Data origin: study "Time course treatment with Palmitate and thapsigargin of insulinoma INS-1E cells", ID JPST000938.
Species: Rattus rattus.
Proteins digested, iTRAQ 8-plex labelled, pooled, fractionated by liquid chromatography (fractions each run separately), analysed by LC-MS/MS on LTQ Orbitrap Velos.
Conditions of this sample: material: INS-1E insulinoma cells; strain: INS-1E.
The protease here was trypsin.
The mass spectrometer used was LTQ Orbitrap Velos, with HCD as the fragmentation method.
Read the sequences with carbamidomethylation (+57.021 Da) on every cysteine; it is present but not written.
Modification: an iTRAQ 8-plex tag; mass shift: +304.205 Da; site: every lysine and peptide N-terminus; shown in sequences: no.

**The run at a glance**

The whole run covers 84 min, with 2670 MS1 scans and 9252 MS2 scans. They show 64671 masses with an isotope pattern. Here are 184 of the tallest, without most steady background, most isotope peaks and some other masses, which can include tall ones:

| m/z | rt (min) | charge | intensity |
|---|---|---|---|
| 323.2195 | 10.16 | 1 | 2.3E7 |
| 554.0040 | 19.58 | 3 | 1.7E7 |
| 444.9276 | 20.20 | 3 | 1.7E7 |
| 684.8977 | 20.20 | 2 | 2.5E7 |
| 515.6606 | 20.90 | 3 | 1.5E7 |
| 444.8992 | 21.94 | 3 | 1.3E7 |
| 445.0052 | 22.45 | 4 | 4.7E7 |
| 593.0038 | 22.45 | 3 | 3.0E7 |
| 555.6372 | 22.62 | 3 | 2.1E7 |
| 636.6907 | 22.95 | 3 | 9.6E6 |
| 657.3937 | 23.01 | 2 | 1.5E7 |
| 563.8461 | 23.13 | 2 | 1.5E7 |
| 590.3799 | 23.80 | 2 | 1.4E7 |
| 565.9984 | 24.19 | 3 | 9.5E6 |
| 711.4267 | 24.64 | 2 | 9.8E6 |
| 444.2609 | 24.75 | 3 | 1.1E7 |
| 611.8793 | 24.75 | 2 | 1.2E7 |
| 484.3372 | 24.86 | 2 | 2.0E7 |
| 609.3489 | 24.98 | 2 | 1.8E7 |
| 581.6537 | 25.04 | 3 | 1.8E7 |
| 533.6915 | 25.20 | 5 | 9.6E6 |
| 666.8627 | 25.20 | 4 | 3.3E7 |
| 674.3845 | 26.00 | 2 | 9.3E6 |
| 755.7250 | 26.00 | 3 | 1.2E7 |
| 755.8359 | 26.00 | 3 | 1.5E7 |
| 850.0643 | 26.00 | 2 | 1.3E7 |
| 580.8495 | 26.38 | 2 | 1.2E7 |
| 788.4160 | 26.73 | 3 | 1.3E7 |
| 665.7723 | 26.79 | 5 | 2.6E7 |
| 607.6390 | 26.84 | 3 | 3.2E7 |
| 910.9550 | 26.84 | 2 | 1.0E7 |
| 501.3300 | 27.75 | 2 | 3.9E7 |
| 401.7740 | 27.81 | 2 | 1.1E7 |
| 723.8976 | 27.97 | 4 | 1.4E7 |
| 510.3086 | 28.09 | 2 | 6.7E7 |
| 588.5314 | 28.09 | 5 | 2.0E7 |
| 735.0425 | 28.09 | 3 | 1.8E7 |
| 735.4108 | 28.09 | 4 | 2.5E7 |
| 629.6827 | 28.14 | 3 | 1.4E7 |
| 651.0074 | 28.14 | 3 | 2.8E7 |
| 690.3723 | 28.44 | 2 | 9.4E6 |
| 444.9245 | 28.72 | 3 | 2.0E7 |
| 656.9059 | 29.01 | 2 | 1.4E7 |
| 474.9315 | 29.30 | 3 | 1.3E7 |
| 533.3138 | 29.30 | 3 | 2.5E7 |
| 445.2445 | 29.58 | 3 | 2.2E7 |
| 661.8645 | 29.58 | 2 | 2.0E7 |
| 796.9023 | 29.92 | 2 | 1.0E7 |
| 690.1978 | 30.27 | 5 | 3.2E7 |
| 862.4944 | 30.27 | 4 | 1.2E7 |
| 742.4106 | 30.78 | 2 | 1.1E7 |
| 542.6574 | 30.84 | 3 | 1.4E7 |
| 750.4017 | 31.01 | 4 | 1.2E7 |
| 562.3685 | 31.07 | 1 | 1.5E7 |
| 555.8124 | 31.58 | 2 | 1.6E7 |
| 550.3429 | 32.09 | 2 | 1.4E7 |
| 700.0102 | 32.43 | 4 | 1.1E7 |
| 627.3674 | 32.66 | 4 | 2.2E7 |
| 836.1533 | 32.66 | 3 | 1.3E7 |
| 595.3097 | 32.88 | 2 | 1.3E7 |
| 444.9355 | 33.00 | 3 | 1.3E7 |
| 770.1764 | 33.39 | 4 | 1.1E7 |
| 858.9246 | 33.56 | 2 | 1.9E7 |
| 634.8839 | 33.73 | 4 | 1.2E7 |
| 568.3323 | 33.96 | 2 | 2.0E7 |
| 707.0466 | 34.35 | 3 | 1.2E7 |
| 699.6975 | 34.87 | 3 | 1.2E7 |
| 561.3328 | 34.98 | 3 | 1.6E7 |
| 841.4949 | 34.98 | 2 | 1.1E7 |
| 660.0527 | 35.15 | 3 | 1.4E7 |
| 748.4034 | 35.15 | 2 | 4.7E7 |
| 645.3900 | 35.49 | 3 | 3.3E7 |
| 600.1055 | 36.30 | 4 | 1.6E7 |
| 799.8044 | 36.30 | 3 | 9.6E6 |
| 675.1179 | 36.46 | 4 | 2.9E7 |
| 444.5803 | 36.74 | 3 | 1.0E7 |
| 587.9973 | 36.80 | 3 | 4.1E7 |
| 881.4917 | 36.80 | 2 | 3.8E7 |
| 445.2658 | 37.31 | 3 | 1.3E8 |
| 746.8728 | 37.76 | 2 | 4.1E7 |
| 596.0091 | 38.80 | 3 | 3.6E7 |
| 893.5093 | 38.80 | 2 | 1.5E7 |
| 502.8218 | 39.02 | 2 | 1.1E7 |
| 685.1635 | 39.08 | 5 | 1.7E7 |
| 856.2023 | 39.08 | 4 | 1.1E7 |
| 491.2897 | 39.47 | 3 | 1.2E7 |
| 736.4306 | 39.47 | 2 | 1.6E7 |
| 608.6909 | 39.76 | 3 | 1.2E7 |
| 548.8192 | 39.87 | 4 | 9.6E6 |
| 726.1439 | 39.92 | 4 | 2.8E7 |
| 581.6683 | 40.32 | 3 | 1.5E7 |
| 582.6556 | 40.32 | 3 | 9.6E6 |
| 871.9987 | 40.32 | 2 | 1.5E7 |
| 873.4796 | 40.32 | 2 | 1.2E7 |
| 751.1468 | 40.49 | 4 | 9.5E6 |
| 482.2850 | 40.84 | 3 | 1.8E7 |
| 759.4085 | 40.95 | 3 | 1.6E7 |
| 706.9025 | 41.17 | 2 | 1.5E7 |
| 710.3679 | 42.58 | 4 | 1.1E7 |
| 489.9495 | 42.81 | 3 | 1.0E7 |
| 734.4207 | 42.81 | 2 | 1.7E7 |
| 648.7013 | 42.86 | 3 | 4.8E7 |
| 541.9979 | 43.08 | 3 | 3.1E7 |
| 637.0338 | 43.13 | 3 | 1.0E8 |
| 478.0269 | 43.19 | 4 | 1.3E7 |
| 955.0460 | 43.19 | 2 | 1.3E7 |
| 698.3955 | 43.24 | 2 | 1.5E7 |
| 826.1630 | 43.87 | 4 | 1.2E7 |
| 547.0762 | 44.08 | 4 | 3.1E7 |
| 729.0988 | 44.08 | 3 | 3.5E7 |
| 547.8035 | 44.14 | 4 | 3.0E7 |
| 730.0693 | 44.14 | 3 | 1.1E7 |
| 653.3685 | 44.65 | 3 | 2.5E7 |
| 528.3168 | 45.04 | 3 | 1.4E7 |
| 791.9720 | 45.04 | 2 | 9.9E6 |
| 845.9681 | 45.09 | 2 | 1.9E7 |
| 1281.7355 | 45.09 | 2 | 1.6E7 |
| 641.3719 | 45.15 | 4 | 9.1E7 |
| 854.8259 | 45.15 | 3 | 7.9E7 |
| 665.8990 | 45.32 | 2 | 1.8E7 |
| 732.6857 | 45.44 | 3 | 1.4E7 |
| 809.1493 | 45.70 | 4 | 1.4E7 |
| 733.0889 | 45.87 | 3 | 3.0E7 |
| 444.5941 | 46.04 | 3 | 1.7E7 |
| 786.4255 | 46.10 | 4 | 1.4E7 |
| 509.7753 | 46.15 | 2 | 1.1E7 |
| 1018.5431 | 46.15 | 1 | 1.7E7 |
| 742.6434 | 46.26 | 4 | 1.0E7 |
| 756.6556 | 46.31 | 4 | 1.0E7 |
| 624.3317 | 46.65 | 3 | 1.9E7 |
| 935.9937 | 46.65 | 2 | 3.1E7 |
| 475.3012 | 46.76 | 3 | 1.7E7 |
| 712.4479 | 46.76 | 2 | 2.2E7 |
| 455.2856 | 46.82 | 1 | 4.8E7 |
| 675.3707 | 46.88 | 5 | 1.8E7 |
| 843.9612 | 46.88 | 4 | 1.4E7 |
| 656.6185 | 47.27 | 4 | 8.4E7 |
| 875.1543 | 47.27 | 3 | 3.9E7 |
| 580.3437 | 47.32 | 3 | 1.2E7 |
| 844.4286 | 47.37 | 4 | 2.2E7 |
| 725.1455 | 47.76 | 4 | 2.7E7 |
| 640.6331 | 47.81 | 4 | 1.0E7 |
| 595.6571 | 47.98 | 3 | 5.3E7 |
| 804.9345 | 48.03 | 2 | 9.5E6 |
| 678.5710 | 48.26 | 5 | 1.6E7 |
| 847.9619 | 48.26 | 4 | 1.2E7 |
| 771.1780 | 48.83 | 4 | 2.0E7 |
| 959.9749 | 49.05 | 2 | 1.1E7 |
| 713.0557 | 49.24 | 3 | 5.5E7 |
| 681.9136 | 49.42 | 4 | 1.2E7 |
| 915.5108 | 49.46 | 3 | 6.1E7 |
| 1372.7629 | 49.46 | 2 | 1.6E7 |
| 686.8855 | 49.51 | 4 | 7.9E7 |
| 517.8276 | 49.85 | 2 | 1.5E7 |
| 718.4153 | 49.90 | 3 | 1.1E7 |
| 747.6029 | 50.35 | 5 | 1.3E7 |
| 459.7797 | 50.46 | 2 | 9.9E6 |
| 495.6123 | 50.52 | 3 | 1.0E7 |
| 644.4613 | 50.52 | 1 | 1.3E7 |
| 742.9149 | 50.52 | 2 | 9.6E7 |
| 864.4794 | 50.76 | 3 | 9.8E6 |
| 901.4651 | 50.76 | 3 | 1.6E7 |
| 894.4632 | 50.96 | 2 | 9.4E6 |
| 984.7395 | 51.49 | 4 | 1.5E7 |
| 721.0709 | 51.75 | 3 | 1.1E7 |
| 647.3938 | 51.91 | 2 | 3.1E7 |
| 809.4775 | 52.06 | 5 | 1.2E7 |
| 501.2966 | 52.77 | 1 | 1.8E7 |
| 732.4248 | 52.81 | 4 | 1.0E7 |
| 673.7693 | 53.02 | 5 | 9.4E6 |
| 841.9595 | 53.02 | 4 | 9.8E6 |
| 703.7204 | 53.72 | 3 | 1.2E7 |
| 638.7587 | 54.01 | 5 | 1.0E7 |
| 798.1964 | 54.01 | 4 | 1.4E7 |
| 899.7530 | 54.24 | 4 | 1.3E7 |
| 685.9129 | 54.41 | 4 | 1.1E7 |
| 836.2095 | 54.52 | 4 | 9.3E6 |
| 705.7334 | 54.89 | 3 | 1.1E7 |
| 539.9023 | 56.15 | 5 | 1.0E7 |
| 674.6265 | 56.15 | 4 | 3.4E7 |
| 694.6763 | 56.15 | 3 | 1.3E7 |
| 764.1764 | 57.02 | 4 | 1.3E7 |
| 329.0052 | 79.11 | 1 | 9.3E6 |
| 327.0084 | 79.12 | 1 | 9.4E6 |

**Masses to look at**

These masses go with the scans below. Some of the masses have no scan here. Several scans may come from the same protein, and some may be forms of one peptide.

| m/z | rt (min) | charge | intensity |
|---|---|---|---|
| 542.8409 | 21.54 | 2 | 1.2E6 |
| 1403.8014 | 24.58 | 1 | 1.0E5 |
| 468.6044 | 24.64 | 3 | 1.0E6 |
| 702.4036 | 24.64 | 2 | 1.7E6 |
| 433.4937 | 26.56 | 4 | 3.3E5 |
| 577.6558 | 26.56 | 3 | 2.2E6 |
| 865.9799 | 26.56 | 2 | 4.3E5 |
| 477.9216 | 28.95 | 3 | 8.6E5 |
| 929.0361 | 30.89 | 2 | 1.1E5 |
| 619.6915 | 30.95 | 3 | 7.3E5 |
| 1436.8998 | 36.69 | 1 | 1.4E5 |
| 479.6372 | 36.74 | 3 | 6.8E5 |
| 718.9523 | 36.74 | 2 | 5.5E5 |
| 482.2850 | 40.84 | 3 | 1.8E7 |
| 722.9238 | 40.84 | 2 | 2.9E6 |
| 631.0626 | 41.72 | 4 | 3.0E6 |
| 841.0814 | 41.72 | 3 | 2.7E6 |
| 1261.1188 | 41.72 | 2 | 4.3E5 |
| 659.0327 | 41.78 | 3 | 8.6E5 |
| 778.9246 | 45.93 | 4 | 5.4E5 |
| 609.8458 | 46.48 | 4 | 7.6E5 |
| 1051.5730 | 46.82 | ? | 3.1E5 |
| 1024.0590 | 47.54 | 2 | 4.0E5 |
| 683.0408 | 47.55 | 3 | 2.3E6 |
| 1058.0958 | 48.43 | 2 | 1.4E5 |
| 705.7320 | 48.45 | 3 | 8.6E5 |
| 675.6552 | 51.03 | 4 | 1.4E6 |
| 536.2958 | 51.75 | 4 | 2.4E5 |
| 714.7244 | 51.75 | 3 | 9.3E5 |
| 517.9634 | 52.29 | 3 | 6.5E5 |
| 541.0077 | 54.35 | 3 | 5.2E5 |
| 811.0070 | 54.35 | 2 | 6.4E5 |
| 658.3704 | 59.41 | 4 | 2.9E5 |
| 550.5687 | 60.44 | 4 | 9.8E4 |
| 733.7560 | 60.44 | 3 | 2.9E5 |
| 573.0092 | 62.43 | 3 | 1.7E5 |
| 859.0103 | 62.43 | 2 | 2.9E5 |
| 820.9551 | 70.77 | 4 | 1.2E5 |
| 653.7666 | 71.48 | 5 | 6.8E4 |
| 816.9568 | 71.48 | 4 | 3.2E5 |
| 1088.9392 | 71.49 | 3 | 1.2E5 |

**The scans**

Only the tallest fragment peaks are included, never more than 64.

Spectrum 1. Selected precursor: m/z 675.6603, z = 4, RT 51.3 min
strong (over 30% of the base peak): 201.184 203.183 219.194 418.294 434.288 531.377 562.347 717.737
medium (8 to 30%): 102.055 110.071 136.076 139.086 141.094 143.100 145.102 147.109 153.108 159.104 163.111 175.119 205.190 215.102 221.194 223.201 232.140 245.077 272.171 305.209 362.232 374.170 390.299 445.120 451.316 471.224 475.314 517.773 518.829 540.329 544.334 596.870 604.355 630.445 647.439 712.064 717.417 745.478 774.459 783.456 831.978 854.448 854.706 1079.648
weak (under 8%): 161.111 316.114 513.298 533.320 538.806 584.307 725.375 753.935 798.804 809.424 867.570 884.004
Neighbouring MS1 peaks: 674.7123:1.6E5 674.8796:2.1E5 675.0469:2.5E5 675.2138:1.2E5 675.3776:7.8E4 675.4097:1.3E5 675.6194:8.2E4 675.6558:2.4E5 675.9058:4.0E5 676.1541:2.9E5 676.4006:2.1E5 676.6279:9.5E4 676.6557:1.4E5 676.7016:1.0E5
Fragment ions: 175.119 = y1+ +R | 867.570 = y4+ +FIK | 434.288 = y4++ | 1079.648 = y6+ +PD | 540.329 = y6++ | 596.870 = y7++ +L | 783.456 = y10++ +PFE | 831.978 = y11++ +P | 362.232 = b1+ +G | 475.314 = b2+ +I | 604.355 = b3+ +E | 518.829 = b4++ +K | 753.935 = b8++ | 374.170 = int(PFE) | 471.224 = int(PPFE) | 584.307 = int(PPFEL) | 102.055 = imm E | 305.209 = cleaved tag
Leading candidate: GIEKPPFELPDFIKR picked at isotope +1
Conf.: 99%

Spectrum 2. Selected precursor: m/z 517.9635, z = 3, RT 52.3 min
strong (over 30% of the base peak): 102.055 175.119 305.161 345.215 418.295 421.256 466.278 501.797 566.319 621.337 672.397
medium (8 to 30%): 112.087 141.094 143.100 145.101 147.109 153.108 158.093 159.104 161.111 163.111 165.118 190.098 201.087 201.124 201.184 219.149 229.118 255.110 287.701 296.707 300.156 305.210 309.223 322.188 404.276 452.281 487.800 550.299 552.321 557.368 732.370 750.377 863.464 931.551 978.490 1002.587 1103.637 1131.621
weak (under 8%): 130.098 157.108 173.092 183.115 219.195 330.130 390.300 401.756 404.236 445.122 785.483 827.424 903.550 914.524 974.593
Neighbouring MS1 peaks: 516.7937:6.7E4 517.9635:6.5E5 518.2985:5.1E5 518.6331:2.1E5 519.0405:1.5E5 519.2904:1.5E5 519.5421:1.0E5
Fragment ions: 175.119 = y1+ +R | 322.188 = y2+ +F | 421.256 = y3+ +V | 550.299 = y4+ +E | 621.337 = y5+ +A | 750.377 = y6+ +E | 863.464 = y7+ +L | 978.490 = y8+ +D | 418.295 = b1+ +I | 287.701 = b2++ +R | 345.215 = b3++ +D | 401.756 = b4++ +L | 931.551 = b5+ +E | 466.278 = b5++ | 1002.587 = b6+ +A | 501.797 = b6++ | 1131.621 = b7+ +E | 566.319 = b7++ | 157.108 = y1-H2O+ | 158.093 = y1-NH3+ | 305.161 = y2-NH3+ | 404.236 = y3-NH3+ | 732.370 = y6-H2O+ | 557.368 = b2-NH3+ | 672.397 = b3-NH3+ | 785.483 = b4-NH3+ | 914.524 = b5-NH3+ | 390.300 = a1+ | 903.550 = a5+ | 974.593 = a6+ | 1103.637 = a7+ | 173.092 = int(EA-CO) | 201.087 = int(EA) | 201.124 = int(DL-CO) | 229.118 = int(DL) | 300.156 = int(AEV) | 330.130 = int(EAE) | 102.055 = imm E | 112.087 = imm R-NH3 | 305.210 = cleaved tag
Leading candidate: IRDLEAEVFR
Conf.: 99%

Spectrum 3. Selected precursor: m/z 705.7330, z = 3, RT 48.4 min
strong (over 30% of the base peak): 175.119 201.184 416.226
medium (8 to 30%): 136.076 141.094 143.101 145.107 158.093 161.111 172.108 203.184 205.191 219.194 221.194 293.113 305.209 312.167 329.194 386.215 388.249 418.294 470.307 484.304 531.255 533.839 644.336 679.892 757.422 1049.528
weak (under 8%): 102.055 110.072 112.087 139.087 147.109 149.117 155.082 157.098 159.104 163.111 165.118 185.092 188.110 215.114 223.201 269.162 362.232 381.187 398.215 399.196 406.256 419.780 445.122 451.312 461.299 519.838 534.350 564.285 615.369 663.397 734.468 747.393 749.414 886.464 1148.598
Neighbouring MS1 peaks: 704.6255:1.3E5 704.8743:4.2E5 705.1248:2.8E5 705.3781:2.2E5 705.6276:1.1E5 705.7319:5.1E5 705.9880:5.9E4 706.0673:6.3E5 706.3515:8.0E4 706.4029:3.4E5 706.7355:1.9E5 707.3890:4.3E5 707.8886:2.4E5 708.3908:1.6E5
Fragment ions: 175.119 = y1+ +R | 329.194 = y3+ +PG | 416.226 = y4+ +S | 531.255 = y5+ +D | 644.336 = y6+ +L | 757.422 = y7+ +L | 886.464 = y8+ +E | 1049.528 = y9+ +Y | 1148.598 = y10+ +V | 406.256 = b1+ +T | 419.780 = b2++ +K | 484.304 = b3++ +E | 533.839 = b4++ +V | 615.369 = b5++ +Y | 679.892 = b6++ +E | 158.093 = y1-NH3+ | 215.114 = y2-NH3+ | 312.167 = y3-NH3+ | 398.215 = y4-H2O+ | 399.196 = y4-NH3+ | 155.082 = int(PG) | 157.098 = int(SP-CO) | 185.092 = int(SP) | 293.113 = int(YE) | 102.055 = imm E | 112.087 = imm R-NH3 | 136.076 = imm Y | 305.209 = cleaved tag
Leading candidate: TKEVYELLDSPGR
Conf.: 99%

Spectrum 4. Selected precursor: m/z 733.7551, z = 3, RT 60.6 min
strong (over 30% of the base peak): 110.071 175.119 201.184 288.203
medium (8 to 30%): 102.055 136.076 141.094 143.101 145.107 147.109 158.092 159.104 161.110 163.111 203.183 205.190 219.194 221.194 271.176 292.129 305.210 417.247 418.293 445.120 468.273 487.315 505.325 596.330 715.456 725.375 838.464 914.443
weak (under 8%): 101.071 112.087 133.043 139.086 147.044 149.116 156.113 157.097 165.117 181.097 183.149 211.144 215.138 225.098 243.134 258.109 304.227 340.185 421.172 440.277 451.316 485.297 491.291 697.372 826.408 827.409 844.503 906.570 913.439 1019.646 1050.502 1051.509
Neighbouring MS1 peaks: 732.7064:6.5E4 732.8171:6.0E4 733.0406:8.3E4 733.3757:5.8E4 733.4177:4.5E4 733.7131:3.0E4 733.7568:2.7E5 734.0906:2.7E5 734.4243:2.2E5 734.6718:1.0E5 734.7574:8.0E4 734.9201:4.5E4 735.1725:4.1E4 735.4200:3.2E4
Fragment ions: 175.119 = y1+ +R | 288.203 = y2+ +I | 906.570 = y5+ +AKD | 1019.646 = y6+ +I | 468.273 = b1+ +Y | 596.330 = b2+ +Q | 725.375 = b3+ +E | 838.464 = b4+ +L | 158.092 = y1-NH3+ | 271.176 = y2-NH3+ | 440.277 = a1+ | 697.372 = a3+ | 101.071 = imm Q | 102.055 = imm E | 112.087 = imm R-NH3 | 136.076 = imm Y | 305.210 = cleaved tag
Leading candidate: YQELINDIAKDIR
Conf.: 99%
Another precursor seems to contribute: LSPLEACAHSFFDELR, charge 3, m/z 732.71; its peaks: 417.247 = y3+ | 505.325 = b2+ | 715.456 = b4+ | 826.408 = y6+ | 844.503 = b5+ | 913.439 = y7+ | 1050.502 = y8+

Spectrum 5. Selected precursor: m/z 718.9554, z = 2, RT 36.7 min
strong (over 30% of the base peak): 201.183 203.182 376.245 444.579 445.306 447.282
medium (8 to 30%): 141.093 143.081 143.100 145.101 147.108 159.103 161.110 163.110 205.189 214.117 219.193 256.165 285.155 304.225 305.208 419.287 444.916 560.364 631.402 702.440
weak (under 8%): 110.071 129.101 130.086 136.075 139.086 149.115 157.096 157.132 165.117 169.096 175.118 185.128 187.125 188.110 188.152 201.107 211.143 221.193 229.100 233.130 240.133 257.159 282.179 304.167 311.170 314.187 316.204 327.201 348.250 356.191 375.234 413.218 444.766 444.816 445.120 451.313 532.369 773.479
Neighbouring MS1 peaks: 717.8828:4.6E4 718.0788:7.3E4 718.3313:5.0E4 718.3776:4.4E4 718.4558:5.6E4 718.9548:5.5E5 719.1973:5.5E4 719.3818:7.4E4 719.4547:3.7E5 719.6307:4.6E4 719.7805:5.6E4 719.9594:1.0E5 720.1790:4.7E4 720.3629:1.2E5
Fragment ions: 451.313 = y1+ +K | 376.245 = b1+ +A | 447.282 = b2+ +A | 560.364 = b3+ +I | 631.402 = b4+ +A | 702.440 = b5+ +A | 773.479 = b6+ +A | 348.250 = a1+ | 419.287 = a2+ | 532.369 = a3+ | 214.117 = int(AAA) | 256.165 = int(AIA) | 285.155 = int(AAAA) | 327.201 = int(AIAA) | 305.208 = cleaved tag
Leading candidate: AAIAAAAAAK
Conf.: 99%

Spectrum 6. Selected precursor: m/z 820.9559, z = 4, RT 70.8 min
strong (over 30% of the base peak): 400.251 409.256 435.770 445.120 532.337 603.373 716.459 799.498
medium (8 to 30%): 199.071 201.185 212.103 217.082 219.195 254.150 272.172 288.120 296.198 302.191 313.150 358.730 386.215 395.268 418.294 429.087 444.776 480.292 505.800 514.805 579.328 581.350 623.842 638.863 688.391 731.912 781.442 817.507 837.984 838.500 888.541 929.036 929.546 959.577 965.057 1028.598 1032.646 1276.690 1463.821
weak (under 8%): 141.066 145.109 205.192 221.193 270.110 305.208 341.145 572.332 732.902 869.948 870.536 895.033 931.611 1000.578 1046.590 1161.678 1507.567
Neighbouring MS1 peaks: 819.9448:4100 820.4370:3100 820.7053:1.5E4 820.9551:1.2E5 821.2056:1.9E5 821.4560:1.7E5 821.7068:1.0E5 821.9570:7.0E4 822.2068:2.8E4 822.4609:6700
Fragment ions: -
Leading candidate: none found

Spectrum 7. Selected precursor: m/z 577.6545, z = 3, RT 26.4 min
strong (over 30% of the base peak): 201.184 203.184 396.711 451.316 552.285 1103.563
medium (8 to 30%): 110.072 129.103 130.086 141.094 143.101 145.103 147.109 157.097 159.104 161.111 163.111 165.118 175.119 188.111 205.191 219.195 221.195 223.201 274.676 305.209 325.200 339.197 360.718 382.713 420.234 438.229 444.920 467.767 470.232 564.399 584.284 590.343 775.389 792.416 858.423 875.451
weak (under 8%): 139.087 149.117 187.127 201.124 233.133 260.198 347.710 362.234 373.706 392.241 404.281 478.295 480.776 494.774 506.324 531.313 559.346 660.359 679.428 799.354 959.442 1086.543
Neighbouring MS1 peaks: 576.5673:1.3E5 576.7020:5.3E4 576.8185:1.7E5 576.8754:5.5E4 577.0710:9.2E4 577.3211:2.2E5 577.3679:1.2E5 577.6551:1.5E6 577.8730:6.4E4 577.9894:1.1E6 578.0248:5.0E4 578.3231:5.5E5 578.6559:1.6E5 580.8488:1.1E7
Fragment ions: 451.316 = y1+ +K | 564.399 = y2+ +I | 679.428 = y3+ +D | 392.241 = b1+ +S | 274.676 = b2++ +R | 339.197 = b3++ +E | 792.416 = b4+ +D | 396.711 = b4++ | 470.232 = b5++ +M(ox) | 584.284 = b7++ +ID | 531.313 = b2-NH3+ | 660.359 = b3-NH3+ | 775.389 = b4-NH3+ | 875.451 = b5-CH4SO+ | 1103.563 = b7-CH4SO+ | 305.209 = cleaved tag
Leading candidate: SREDM(ox)IDIK
Conf.: 99%

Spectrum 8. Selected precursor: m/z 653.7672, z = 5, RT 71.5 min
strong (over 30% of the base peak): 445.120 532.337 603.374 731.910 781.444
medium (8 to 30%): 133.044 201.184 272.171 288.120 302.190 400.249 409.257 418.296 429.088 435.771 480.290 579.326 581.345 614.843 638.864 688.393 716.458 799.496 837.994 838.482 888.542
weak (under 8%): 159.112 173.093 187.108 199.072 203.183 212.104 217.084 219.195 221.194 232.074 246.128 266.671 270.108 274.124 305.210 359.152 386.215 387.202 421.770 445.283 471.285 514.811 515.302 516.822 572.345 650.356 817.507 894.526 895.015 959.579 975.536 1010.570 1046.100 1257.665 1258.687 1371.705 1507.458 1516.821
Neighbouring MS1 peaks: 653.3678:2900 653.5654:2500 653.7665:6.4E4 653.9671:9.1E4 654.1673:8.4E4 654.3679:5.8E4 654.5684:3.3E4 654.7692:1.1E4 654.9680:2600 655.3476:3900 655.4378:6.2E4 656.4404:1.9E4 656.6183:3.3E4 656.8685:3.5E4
Fragment ions: 272.171 = y2+ +PR | 386.215 = y3+ +N | 516.822 = y6++ +TIK | 581.345 = y7++ +E | 638.864 = y8++ +D | 688.393 = y9++ +V | 731.910 = y10++ +S | 781.444 = y11++ +V | 837.994 = y12++ +I | 894.526 = y13++ +L | 418.296 = b1+ +I | 532.337 = b2+ +N | 603.374 = b3+ +A | 716.458 = b4+ +L | 817.507 = b5+ +T | 888.542 = b6+ +A | 959.579 = b7+ +A | 572.345 = y7-H2O++ | 799.496 = b5-H2O+ | 650.356 = precursor-NH3^5 | 159.112 = int(VS-CO) | 173.093 = int(TA) | 187.108 = int(VS) | 199.072 = int(SE-H2O) | 212.104 = int(NP) | 217.084 = int(SE) | 232.074 = int(AC) | 246.128 = int(CL-CO) | 270.108 = int(ASE-H2O) | 274.124 = int(CL) | 288.120 = int(ASE) | 359.152 = int(AASE) | 387.202 = int(CLI) | 133.044 = imm C(cam) | 305.210 = cleaved tag | 838.482 = y12++ M+1 | 895.015 = y13++ M+1
Leading candidate: INALTAASEAACLIVSVDETIKNPR
Conf.: 99%

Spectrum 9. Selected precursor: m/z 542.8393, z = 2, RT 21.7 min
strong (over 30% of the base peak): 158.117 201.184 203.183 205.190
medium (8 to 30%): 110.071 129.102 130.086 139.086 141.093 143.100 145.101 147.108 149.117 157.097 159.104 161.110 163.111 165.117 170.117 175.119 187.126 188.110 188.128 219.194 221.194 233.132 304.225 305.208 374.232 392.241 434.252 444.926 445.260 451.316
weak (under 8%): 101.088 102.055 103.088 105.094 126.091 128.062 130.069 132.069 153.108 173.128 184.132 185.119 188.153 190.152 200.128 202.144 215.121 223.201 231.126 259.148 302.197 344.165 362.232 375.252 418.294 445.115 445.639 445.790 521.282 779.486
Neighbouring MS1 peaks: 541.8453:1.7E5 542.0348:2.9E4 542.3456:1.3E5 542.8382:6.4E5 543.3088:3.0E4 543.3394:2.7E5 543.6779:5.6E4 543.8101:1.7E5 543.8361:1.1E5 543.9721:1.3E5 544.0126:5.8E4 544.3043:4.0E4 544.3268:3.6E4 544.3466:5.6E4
Fragment ions: -
Leading candidate: no peptide assigned

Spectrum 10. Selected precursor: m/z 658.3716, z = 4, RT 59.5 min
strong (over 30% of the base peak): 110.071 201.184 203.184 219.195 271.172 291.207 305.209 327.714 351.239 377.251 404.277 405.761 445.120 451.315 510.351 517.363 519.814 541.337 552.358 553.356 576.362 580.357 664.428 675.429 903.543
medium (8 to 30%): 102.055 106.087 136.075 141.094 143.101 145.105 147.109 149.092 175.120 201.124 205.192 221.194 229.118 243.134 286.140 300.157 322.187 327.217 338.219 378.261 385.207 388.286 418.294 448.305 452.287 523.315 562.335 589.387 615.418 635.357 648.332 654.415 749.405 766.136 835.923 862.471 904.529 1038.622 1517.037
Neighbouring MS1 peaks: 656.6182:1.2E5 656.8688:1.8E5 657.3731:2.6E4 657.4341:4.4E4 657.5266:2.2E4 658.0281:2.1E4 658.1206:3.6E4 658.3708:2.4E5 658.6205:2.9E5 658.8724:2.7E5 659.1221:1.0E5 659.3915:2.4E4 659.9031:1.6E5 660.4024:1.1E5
Fragment ions: -
Leading candidate: not identified

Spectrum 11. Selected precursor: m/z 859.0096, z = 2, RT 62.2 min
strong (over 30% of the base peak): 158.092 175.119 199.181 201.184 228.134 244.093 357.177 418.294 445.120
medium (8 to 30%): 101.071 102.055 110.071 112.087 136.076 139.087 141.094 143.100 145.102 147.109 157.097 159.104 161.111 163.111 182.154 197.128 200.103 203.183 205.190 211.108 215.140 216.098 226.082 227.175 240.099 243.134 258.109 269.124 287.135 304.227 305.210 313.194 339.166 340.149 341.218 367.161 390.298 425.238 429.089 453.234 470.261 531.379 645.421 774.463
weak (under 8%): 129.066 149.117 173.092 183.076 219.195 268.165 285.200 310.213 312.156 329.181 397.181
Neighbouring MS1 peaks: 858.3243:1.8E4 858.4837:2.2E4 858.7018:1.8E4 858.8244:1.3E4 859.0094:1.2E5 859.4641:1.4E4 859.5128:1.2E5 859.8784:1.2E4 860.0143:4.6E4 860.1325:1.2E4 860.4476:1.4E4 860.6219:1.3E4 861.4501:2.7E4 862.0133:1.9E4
Fragment ions: 175.119 = y1+ +R | 418.294 = b1+ +I | 531.379 = b2+ +I | 645.421 = b3+ +N | 774.463 = b4+ +E | 158.092 = y1-NH3+ | 287.135 = y2-NH3+ | 390.298 = a1+ | 101.071 = imm Q | 102.055 = imm E | 112.087 = imm R-NH3 | 305.210 = cleaved tag
Leading candidate: IINELILTAQER
Conf.: 90%

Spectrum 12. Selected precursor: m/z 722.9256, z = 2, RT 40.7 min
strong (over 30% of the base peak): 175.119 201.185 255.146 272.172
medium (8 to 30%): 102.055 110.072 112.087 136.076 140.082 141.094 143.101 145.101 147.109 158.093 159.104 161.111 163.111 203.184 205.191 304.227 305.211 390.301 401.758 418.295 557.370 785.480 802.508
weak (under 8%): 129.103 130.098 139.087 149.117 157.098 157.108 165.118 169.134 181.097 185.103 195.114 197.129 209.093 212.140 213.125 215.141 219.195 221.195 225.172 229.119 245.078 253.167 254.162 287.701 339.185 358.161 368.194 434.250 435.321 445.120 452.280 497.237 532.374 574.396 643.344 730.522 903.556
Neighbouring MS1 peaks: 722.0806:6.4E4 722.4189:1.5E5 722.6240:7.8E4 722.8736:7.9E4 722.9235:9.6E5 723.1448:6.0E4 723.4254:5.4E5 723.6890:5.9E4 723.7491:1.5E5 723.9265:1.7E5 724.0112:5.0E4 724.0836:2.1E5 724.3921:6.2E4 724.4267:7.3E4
Fragment ions: 175.119 = y1+ +R | 272.172 = y2+ +P | 643.344 = y5+ +ELE | 418.295 = b1+ +I | 574.396 = b2+ +R | 802.508 = b4+ +ID | 401.758 = b4++ | 157.108 = y1-H2O+ | 158.093 = y1-NH3+ | 254.162 = y2-H2O+ | 255.146 = y2-NH3+ | 557.370 = b2-NH3+ | 785.480 = b4-NH3+ | 390.301 = a1+ | 229.119 = int(ID) | 245.078 = int(DE) | 358.161 = int(IDE) | 102.055 = imm E | 112.087 = imm R-NH3 | 305.211 = cleaved tag
Leading candidate: IRIDELEPR
Conf.: 99%

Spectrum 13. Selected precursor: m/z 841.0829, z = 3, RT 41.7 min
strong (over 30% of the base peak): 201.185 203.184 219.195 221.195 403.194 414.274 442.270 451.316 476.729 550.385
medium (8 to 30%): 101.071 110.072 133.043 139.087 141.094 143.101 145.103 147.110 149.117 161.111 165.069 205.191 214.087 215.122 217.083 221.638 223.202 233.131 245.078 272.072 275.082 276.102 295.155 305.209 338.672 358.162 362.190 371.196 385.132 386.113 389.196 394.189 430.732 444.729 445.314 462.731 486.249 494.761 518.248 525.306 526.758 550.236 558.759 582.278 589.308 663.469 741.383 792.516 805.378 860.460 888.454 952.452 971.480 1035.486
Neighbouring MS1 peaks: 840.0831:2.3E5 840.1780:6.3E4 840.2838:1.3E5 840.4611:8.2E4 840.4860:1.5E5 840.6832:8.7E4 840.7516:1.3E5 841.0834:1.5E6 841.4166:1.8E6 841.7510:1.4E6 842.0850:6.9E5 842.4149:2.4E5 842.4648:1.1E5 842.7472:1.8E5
Fragment ions: 451.316 = y1+ +K | 550.385 = y2+ +V | 663.469 = y3+ +L | 792.516 = y4+ +E | 442.270 = b1+ +H | 221.638 = b1++ | 589.308 = b2+ +M(ox) | 295.155 = b2++ | 338.672 = b3++ +S | 805.378 = b4+ +E | 403.194 = b4++ | 952.452 = b5+ +F | 476.729 = b5++ | 525.306 = b2-CH4SO+ | 741.383 = b4-CH4SO+ | 394.189 = b4-H2O++ | 888.454 = b5-CH4SO+ | 1035.486 = b6-CH4SO+ | 414.274 = a1+ | 358.162 = int(LDE) | 101.071 = imm Q | 110.072 = imm H | 133.043 = imm C(cam) | 305.209 = cleaved tag
Leading candidate: HM(ox)SEFM(ox)QCNLDELVK
Conf.: 99%

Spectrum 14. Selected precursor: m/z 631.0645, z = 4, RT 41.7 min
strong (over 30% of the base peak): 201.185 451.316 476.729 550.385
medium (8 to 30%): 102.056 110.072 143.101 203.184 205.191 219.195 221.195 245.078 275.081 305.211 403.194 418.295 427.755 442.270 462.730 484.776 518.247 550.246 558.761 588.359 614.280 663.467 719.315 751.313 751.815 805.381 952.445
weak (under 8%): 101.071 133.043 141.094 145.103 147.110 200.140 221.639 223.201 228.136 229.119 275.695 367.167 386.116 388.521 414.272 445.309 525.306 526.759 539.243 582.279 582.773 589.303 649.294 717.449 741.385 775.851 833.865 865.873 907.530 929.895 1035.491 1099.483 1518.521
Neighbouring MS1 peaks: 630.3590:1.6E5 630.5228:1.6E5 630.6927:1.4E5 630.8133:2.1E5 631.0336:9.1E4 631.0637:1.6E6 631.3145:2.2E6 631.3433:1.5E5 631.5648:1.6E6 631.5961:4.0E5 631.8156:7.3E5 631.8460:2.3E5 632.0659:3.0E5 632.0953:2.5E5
The same neutral mass as scan 13, in a different charge state and at about the same time. Shared peaks include that scan's b2+, b4+, b4++, b5+, b5++, y1+, y2+ and y3+.
Fragment ions: 451.316 = y1+ +K | 550.385 = y2+ +V | 275.695 = y2++ | 663.467 = y3+ +L | 907.530 = y5+ +DE | 442.270 = b1+ +H | 221.639 = b1++ | 589.303 = b2+ +M(ox) | 805.381 = b4+ +SE | 403.194 = b4++ | 952.445 = b5+ +F | 476.729 = b5++ | 1099.483 = b6+ +M(ox) | 550.246 = b6++ | 614.280 = b7++ +Q | 751.313 = b9++ +CN | 929.895 = b12++ +LDE | 525.306 = b2-CH4SO+ | 741.385 = b4-CH4SO+ | 1035.491 = b6-CH4SO+ | 414.272 = a1+ | 200.140 = int(NL-CO) | 228.136 = int(NL) | 229.119 = int(LD) | 245.078 = int(DE) | 275.081 = int(CN) | 101.071 = imm Q | 102.056 = imm E | 110.072 = imm H | 133.043 = imm C(cam) | 305.211 = cleaved tag | 751.815 = b9++ M+1
Leading candidate: HM(ox)SEFM(ox)QCNLDELVK
Conf.: 99%

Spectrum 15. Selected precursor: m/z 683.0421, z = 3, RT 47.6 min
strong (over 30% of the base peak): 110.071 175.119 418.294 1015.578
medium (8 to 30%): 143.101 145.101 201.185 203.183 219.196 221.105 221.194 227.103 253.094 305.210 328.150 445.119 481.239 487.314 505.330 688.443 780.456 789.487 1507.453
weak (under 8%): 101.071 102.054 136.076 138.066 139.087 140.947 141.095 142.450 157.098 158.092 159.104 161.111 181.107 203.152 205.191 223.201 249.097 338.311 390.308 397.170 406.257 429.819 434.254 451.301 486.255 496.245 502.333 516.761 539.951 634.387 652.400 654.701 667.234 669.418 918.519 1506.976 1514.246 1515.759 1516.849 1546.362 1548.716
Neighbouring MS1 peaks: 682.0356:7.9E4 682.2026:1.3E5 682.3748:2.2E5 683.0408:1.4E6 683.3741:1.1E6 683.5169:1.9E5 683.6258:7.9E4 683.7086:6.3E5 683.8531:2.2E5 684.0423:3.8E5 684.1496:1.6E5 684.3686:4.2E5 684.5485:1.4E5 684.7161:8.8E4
Fragment ions: 175.119 = y1+ +R | 502.333 = y4+ +LTL | 688.443 = y6+ +SV | 789.487 = y7+ +T | 918.519 = y8+ +E | 1015.578 = y9+ +P | 418.294 = b1+ +L | 505.330 = b2+ +S | 652.400 = b3+ +F | 780.456 = b4+ +Q | 158.092 = y1-NH3+ | 487.314 = b2-H2O+ | 634.387 = b3-H2O+ | 390.308 = a1+ | 227.103 = int(PE) | 253.094 = int(HD) | 328.150 = int(PET) | 101.071 = imm Q | 102.054 = imm E | 110.071 = imm H | 305.210 = cleaved tag
Leading candidate: LSFQHDPETSVLTLR
Conf.: 99%

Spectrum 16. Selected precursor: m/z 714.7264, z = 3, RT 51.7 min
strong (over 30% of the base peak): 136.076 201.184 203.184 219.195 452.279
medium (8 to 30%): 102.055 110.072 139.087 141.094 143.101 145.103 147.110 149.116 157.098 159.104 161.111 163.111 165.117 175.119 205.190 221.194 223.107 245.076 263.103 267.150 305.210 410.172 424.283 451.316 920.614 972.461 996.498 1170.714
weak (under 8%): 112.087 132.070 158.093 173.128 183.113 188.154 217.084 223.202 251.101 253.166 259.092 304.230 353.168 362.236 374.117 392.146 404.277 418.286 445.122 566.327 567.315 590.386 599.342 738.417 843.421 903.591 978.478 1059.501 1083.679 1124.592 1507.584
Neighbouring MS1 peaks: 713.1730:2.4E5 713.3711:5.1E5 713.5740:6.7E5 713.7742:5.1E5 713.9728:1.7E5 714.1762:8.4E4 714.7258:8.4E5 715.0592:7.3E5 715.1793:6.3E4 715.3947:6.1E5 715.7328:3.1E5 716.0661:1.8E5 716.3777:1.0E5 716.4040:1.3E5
Fragment ions: 451.316 = y1+ +K | 920.614 = y5+ | 1083.679 = y6+ +Y | 1170.714 = y7+ +S | 452.279 = b1+ +F | 599.342 = b2+ +F | 843.421 = b4+ +DE | 972.461 = b5+ +E | 1059.501 = b6+ +S | 590.386 = y2-NH3+ | 903.591 = y5-NH3+ | 424.283 = a1+ | 374.117 = int(DEE) | 392.146 = int(FDE) | 102.055 = imm E | 112.087 = imm R-NH3 | 136.076 = imm Y | 305.210 = cleaved tag
Leading candidate: FFDEESYSLLRK
Conf.: 99%

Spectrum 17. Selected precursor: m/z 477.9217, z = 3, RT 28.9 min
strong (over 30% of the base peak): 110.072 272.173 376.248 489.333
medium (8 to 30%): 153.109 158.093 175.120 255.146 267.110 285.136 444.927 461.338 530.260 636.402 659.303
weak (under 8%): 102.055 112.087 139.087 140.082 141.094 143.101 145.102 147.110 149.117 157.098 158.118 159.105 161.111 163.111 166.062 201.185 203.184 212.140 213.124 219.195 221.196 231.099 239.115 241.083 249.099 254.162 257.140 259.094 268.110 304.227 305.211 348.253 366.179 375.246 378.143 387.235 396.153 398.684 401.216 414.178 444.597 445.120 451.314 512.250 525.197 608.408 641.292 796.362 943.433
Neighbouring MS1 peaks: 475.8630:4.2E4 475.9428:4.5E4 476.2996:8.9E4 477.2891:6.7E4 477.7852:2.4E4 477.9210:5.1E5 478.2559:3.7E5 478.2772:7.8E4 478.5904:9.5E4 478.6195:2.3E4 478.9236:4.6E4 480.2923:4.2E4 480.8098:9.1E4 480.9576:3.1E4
Fragment ions: 175.120 = y1+ +R | 272.173 = y2+ +P | 401.216 = y3+ +E | 530.260 = y4+ +E | 659.303 = y5+ +E | 796.362 = y6+ +H | 398.684 = y6++ | 943.433 = y7+ +F | 376.248 = b1+ +A | 489.333 = b2+ +I | 636.402 = b3+ +F | 387.235 = b4++ +H | 158.093 = y1-NH3+ | 254.162 = y2-H2O+ | 255.146 = y2-NH3+ | 512.250 = y4-H2O+ | 641.292 = y5-H2O+ | 348.253 = a1+ | 461.338 = a2+ | 608.408 = a3+ | 231.099 = int(EE-CO) | 239.115 = int(HE-CO) | 241.083 = int(EE-H2O) | 249.099 = int(HE-H2O) | 257.140 = int(FH-CO) | 259.094 = int(EE) | 267.110 = int(HE) | 285.136 = int(FH) | 378.143 = int(HEE-H2O) | 396.153 = int(HEE) | 414.178 = int(FHE) | 525.197 = int(HEEE) | 102.055 = imm E | 110.072 = imm H | 112.087 = imm R-NH3 | 305.211 = cleaved tag | 268.110 = int(HE) M+1
Leading candidate: AIFHEEEPR
Conf.: 99%

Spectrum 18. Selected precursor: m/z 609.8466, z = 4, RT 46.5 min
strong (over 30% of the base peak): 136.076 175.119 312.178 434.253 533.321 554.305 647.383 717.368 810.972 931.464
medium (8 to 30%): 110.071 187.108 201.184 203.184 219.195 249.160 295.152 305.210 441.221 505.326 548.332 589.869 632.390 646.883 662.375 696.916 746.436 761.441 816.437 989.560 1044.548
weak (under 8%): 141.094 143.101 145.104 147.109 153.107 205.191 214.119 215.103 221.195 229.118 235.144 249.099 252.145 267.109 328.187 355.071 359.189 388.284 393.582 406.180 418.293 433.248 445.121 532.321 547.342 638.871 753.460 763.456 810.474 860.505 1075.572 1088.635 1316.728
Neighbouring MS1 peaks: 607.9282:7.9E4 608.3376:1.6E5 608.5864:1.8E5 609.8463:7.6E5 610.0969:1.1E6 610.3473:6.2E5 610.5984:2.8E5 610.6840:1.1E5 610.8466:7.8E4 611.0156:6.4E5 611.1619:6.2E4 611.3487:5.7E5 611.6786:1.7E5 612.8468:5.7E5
Fragment ions: 175.119 = y1+ +R | 312.178 = y2+ +H | 441.221 = y3+ +E | 554.305 = y4+ +I | 717.368 = y5+ +Y | 359.189 = y5++ | 816.437 = y6+ +V | 931.464 = y7+ +D | 1044.548 = y8+ +L | 434.253 = b1+ +E | 533.321 = b2+ +V | 632.390 = b3+ +V | 746.436 = b4+ +N | 589.869 = b5++ +K | 647.383 = b6++ +D | 696.916 = b7++ +V | 753.460 = b8++ +L | 810.972 = b9++ +D | 860.505 = b10++ +V | 295.152 = y2-NH3+ | 638.871 = b6-NH3++ | 505.326 = a2+ | 187.108 = int(DV-CO) | 214.119 = int(VN) | 215.103 = int(DV) | 229.118 = int(LD) | 249.099 = int(EH-H2O) | 267.109 = int(EH) | 328.187 = int(DVL) | 548.332 = int(KD) | 662.375 = int(NKD) | 761.441 = int(VNKD) | 110.071 = imm H | 136.076 = imm Y | 305.210 = cleaved tag
Leading candidate: EVVNKDVLDVYIEHR
Conf.: 99%

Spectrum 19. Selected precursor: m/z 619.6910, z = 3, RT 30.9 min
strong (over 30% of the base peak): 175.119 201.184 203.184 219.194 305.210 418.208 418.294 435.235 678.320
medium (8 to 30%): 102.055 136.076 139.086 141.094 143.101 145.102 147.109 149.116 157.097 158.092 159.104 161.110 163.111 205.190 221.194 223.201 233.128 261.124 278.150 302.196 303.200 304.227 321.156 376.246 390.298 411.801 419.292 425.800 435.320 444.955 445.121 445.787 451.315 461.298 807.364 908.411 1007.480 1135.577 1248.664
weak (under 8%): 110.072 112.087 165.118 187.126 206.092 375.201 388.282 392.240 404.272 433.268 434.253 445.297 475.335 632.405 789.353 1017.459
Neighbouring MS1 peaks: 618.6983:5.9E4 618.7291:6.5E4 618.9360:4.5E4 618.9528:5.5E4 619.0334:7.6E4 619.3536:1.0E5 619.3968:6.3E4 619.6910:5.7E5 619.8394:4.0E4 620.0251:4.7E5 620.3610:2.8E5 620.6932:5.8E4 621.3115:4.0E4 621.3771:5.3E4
Fragment ions: 175.119 = y1+ +R | 435.235 = y3+ +PY | 678.320 = y6+ +GGE | 807.364 = y7+ +E | 908.411 = y8+ +T | 1007.480 = y9+ +V | 418.294 = b1+ +L | 425.800 = b2++ +K | 475.335 = b3++ +V | 158.092 = y1-NH3+ | 321.156 = y2-NH3+ | 418.208 = y3-NH3+ | 789.353 = y7-H2O+ | 390.298 = a1+ | 102.055 = imm E | 112.087 = imm R-NH3 | 136.076 = imm Y | 305.210 = cleaved tag | 419.292 = b1+ M+1
Leading candidate: LKVTEGGEPYR
Conf.: 95%

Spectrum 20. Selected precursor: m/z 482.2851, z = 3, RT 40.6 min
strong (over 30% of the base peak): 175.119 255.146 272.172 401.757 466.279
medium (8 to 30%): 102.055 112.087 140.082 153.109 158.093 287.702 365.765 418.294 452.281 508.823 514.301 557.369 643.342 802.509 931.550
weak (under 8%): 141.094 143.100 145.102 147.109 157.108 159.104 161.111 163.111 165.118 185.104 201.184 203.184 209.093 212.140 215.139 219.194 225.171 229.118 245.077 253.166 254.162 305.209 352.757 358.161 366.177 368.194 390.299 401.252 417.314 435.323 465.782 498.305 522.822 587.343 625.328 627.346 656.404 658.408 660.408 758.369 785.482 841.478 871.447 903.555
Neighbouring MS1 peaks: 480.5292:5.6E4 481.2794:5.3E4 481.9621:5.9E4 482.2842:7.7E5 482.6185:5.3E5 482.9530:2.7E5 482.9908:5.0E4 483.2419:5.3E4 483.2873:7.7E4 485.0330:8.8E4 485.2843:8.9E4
Same neutral mass as scan 12, in a different charge state and at about the same time. The peaks in common include that scan's b1+, b4+, b4++, y1+, y2+ and y5+.
Fragment ions: 175.119 = y1+ +R | 272.172 = y2+ +P | 514.301 = y4+ +LE | 643.342 = y5+ +E | 758.369 = y6+ +D | 871.447 = y7+ +I | 418.294 = b1+ +I | 287.702 = b2++ +R | 802.509 = b4+ +ID | 401.757 = b4++ | 931.550 = b5+ +E | 466.279 = b5++ | 522.822 = b6++ +L | 587.343 = b7++ +E | 157.108 = y1-H2O+ | 158.093 = y1-NH3+ | 254.162 = y2-H2O+ | 255.146 = y2-NH3+ | 625.328 = y5-H2O+ | 557.369 = b2-NH3+ | 785.482 = b4-NH3+ | 390.299 = a1+ | 903.555 = a5+ | 229.118 = int(ID) | 245.077 = int(DE) | 358.161 = int(IDE) | 102.055 = imm E | 112.087 = imm R-NH3 | 305.209 = cleaved tag
Leading candidate: IRIDELEPR
Conf.: 99%

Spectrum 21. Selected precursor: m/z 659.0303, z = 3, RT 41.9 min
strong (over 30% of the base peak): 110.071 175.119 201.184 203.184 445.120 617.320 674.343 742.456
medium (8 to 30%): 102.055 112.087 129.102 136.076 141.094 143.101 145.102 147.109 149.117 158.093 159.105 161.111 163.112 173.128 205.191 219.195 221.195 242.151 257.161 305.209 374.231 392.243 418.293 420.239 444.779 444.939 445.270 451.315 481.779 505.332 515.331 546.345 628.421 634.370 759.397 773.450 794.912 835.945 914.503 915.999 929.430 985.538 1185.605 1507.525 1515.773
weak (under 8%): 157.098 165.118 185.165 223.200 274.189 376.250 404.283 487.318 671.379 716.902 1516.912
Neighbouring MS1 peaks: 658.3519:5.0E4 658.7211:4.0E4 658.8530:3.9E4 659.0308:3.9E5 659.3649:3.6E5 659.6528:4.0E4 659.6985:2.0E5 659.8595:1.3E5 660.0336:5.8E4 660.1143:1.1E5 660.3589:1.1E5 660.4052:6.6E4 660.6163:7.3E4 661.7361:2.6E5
Fragment ions: 175.119 = y1+ +R | 274.189 = y2+ +V | 515.331 = y5+ +GAL | 628.421 = y6+ +L | 742.456 = y7+ +N | 914.503 = y9+ +GD | 985.538 = y10+ +A | 1185.605 = y12+ +AE | 392.243 = b1+ +S | 505.332 = b2+ +L | 634.370 = b3+ +E | 617.320 = b9++ | 674.343 = b10++ +N | 759.397 = b12++ +LG | 794.912 = b13++ +A | 158.093 = y1-NH3+ | 257.161 = y2-NH3+ | 420.239 = y8-H2O++ | 487.318 = b2-H2O+ | 773.450 = b4-NH3+ | 242.151 = int(LGA) | 102.055 = imm E | 112.087 = imm R-NH3 | 305.209 = cleaved tag
Leading candidate: SLERAEAGDNLGALVR
Conf.: 99%

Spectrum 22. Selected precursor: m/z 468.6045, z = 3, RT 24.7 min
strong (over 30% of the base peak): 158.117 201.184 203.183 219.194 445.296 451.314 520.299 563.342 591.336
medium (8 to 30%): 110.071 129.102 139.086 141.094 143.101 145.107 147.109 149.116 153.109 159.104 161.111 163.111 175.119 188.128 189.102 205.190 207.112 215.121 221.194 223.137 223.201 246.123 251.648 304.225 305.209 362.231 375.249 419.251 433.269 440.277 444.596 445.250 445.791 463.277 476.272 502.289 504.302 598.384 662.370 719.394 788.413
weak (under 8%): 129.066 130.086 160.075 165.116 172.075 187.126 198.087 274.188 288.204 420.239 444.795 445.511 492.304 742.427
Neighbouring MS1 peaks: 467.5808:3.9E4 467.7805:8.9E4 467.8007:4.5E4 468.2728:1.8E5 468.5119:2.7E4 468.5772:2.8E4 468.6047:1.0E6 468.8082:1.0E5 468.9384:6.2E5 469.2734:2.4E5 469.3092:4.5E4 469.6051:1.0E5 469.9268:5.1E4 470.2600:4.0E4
Fragment ions: 451.314 = y1+ +K | 598.384 = y2+ +F | 742.427 = y4+ +GS | 362.231 = b1+ +G | 463.277 = b2+ +T | 520.299 = b3+ +G | 591.336 = b4+ +A | 662.370 = b5+ +A | 719.394 = b6+ +G | 502.289 = b3-H2O+ | 788.413 = b7-H2O+ | 492.304 = a3+ | 563.342 = a4+ | 305.209 = cleaved tag
Leading candidate: GTGAAGSFK
Conf.: 99%

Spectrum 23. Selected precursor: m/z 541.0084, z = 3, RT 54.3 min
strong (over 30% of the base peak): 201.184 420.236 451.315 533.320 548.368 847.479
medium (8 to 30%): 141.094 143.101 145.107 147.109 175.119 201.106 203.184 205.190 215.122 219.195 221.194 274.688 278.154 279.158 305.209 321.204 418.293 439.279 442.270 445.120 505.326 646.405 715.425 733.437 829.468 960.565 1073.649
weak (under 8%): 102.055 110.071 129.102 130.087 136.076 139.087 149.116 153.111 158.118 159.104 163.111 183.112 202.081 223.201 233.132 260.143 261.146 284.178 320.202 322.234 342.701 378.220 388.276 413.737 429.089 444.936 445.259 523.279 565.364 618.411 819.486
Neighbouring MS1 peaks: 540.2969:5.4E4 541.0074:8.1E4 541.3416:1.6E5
Fragment ions: 451.315 = y1+ +K | 548.368 = y2+ +P | 274.688 = y2++ | 420.236 = b1+ +D | 533.320 = b2+ +I | 646.405 = b3+ +L | 733.437 = b4+ +S | 847.479 = b5+ +N | 960.565 = b6+ +L | 1073.649 = b7+ +I | 715.425 = b4-H2O+ | 829.468 = b5-H2O+ | 505.326 = a2+ | 618.411 = a3+ | 819.486 = a5+ | 202.081 = int(SN) | 305.209 = cleaved tag
Leading candidate: DILSNLIPK
Conf.: 99%

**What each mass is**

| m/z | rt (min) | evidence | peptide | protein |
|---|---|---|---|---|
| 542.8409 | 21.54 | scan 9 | no label | - |
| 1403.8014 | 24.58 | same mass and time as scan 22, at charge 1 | GTGAAGSFK | H1-1 |
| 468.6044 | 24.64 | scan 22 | GTGAAGSFK | H1-1 |
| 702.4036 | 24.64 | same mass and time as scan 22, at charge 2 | GTGAAGSFK | H1-1 |
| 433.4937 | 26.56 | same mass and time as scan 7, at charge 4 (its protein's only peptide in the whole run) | SREDM(ox)IDIK | Rab6a (rests on one peptide) |
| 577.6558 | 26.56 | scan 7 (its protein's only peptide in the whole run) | SREDM(ox)IDIK | Rab6a (rests on one peptide) |
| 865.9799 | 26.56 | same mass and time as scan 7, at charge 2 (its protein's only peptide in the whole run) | SREDM(ox)IDIK | Rab6a (rests on one peptide) |
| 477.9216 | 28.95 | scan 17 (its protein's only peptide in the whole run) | AIFHEEEPR | Ap3d1 (rests on one peptide) |
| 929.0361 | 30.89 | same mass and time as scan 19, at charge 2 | LKVTEGGEPYR | Ganab |
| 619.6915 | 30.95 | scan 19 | LKVTEGGEPYR | Ganab |
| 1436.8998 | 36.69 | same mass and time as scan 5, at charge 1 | AAIAAAAAAK | Rpl14 |
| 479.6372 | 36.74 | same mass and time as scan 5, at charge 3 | AAIAAAAAAK | Rpl14 |
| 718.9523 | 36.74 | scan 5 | AAIAAAAAAK | Rpl14 |
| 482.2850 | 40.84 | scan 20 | IRIDELEPR | Ganab |
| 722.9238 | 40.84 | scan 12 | IRIDELEPR | Ganab |
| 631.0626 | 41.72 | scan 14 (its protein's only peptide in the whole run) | HM(ox)SEFM(ox)QCNLDELVK | Psma1 (rests on one peptide) |
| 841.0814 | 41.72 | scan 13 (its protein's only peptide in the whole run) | HM(ox)SEFM(ox)QCNLDELVK | Psma1 (rests on one peptide) |
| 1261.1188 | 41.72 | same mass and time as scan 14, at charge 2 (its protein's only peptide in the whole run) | HM(ox)SEFM(ox)QCNLDELVK | Psma1 (rests on one peptide) |
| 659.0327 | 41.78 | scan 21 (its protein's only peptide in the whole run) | SLERAEAGDNLGALVR | Tufm (rests on one peptide) |
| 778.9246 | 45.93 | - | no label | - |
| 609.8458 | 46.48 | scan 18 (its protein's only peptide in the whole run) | EVVNKDVLDVYIEHR | Mcm7 (rests on one peptide) |
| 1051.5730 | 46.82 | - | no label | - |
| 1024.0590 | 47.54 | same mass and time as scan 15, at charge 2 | LSFQHDPETSVLTLR | Ganab |
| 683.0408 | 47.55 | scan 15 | LSFQHDPETSVLTLR | Ganab |
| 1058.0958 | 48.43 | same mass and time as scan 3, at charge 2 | TKEVYELLDSPGR | Paics |
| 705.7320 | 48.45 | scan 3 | TKEVYELLDSPGR | Paics |
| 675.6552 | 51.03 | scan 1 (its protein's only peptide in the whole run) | GIEKPPFELPDFIKR picked at isotope +1 | Sf3b2 (rests on one peptide) |
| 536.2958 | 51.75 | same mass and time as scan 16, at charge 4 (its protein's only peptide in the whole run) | FFDEESYSLLRK | Ssr4 (rests on one peptide) |
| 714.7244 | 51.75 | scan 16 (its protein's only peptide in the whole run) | FFDEESYSLLRK | Ssr4 (rests on one peptide) |
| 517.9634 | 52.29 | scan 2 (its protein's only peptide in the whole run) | IRDLEAEVFR | Ppp1r9a (rests on one peptide) |
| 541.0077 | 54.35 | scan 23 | DILSNLIPK | Cs |
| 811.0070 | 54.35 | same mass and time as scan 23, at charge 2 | DILSNLIPK | Cs |
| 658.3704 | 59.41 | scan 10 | no label | - |
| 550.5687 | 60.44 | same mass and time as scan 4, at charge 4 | YQELINDIAKDIR | Iqgap1 |
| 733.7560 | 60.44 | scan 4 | YQELINDIAKDIR | Iqgap1 |
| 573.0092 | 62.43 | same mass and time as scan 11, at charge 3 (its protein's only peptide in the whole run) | IINELILTAQER | Fubp3 (rests on one peptide) |
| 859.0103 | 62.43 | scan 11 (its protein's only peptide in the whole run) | IINELILTAQER | Fubp3 (rests on one peptide) |
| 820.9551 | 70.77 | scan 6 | no label | - |
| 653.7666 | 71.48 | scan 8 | INALTAASEAACLIVSVDETIKNPR | Cct7 |
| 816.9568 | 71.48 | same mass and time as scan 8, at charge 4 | INALTAASEAACLIVSVDETIKNPR | Cct7 |
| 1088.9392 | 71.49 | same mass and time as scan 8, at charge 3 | INALTAASEAACLIVSVDETIKNPR | Cct7 |

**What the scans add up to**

- Scans 12, 15, 19 and 20: 3 peptides of Glucosidase II alpha subunit (Ganab, D3ZAN3, Rattus norvegicus). These scans cover residues 101-109, 290-300 and 937-951 of its 966 residues.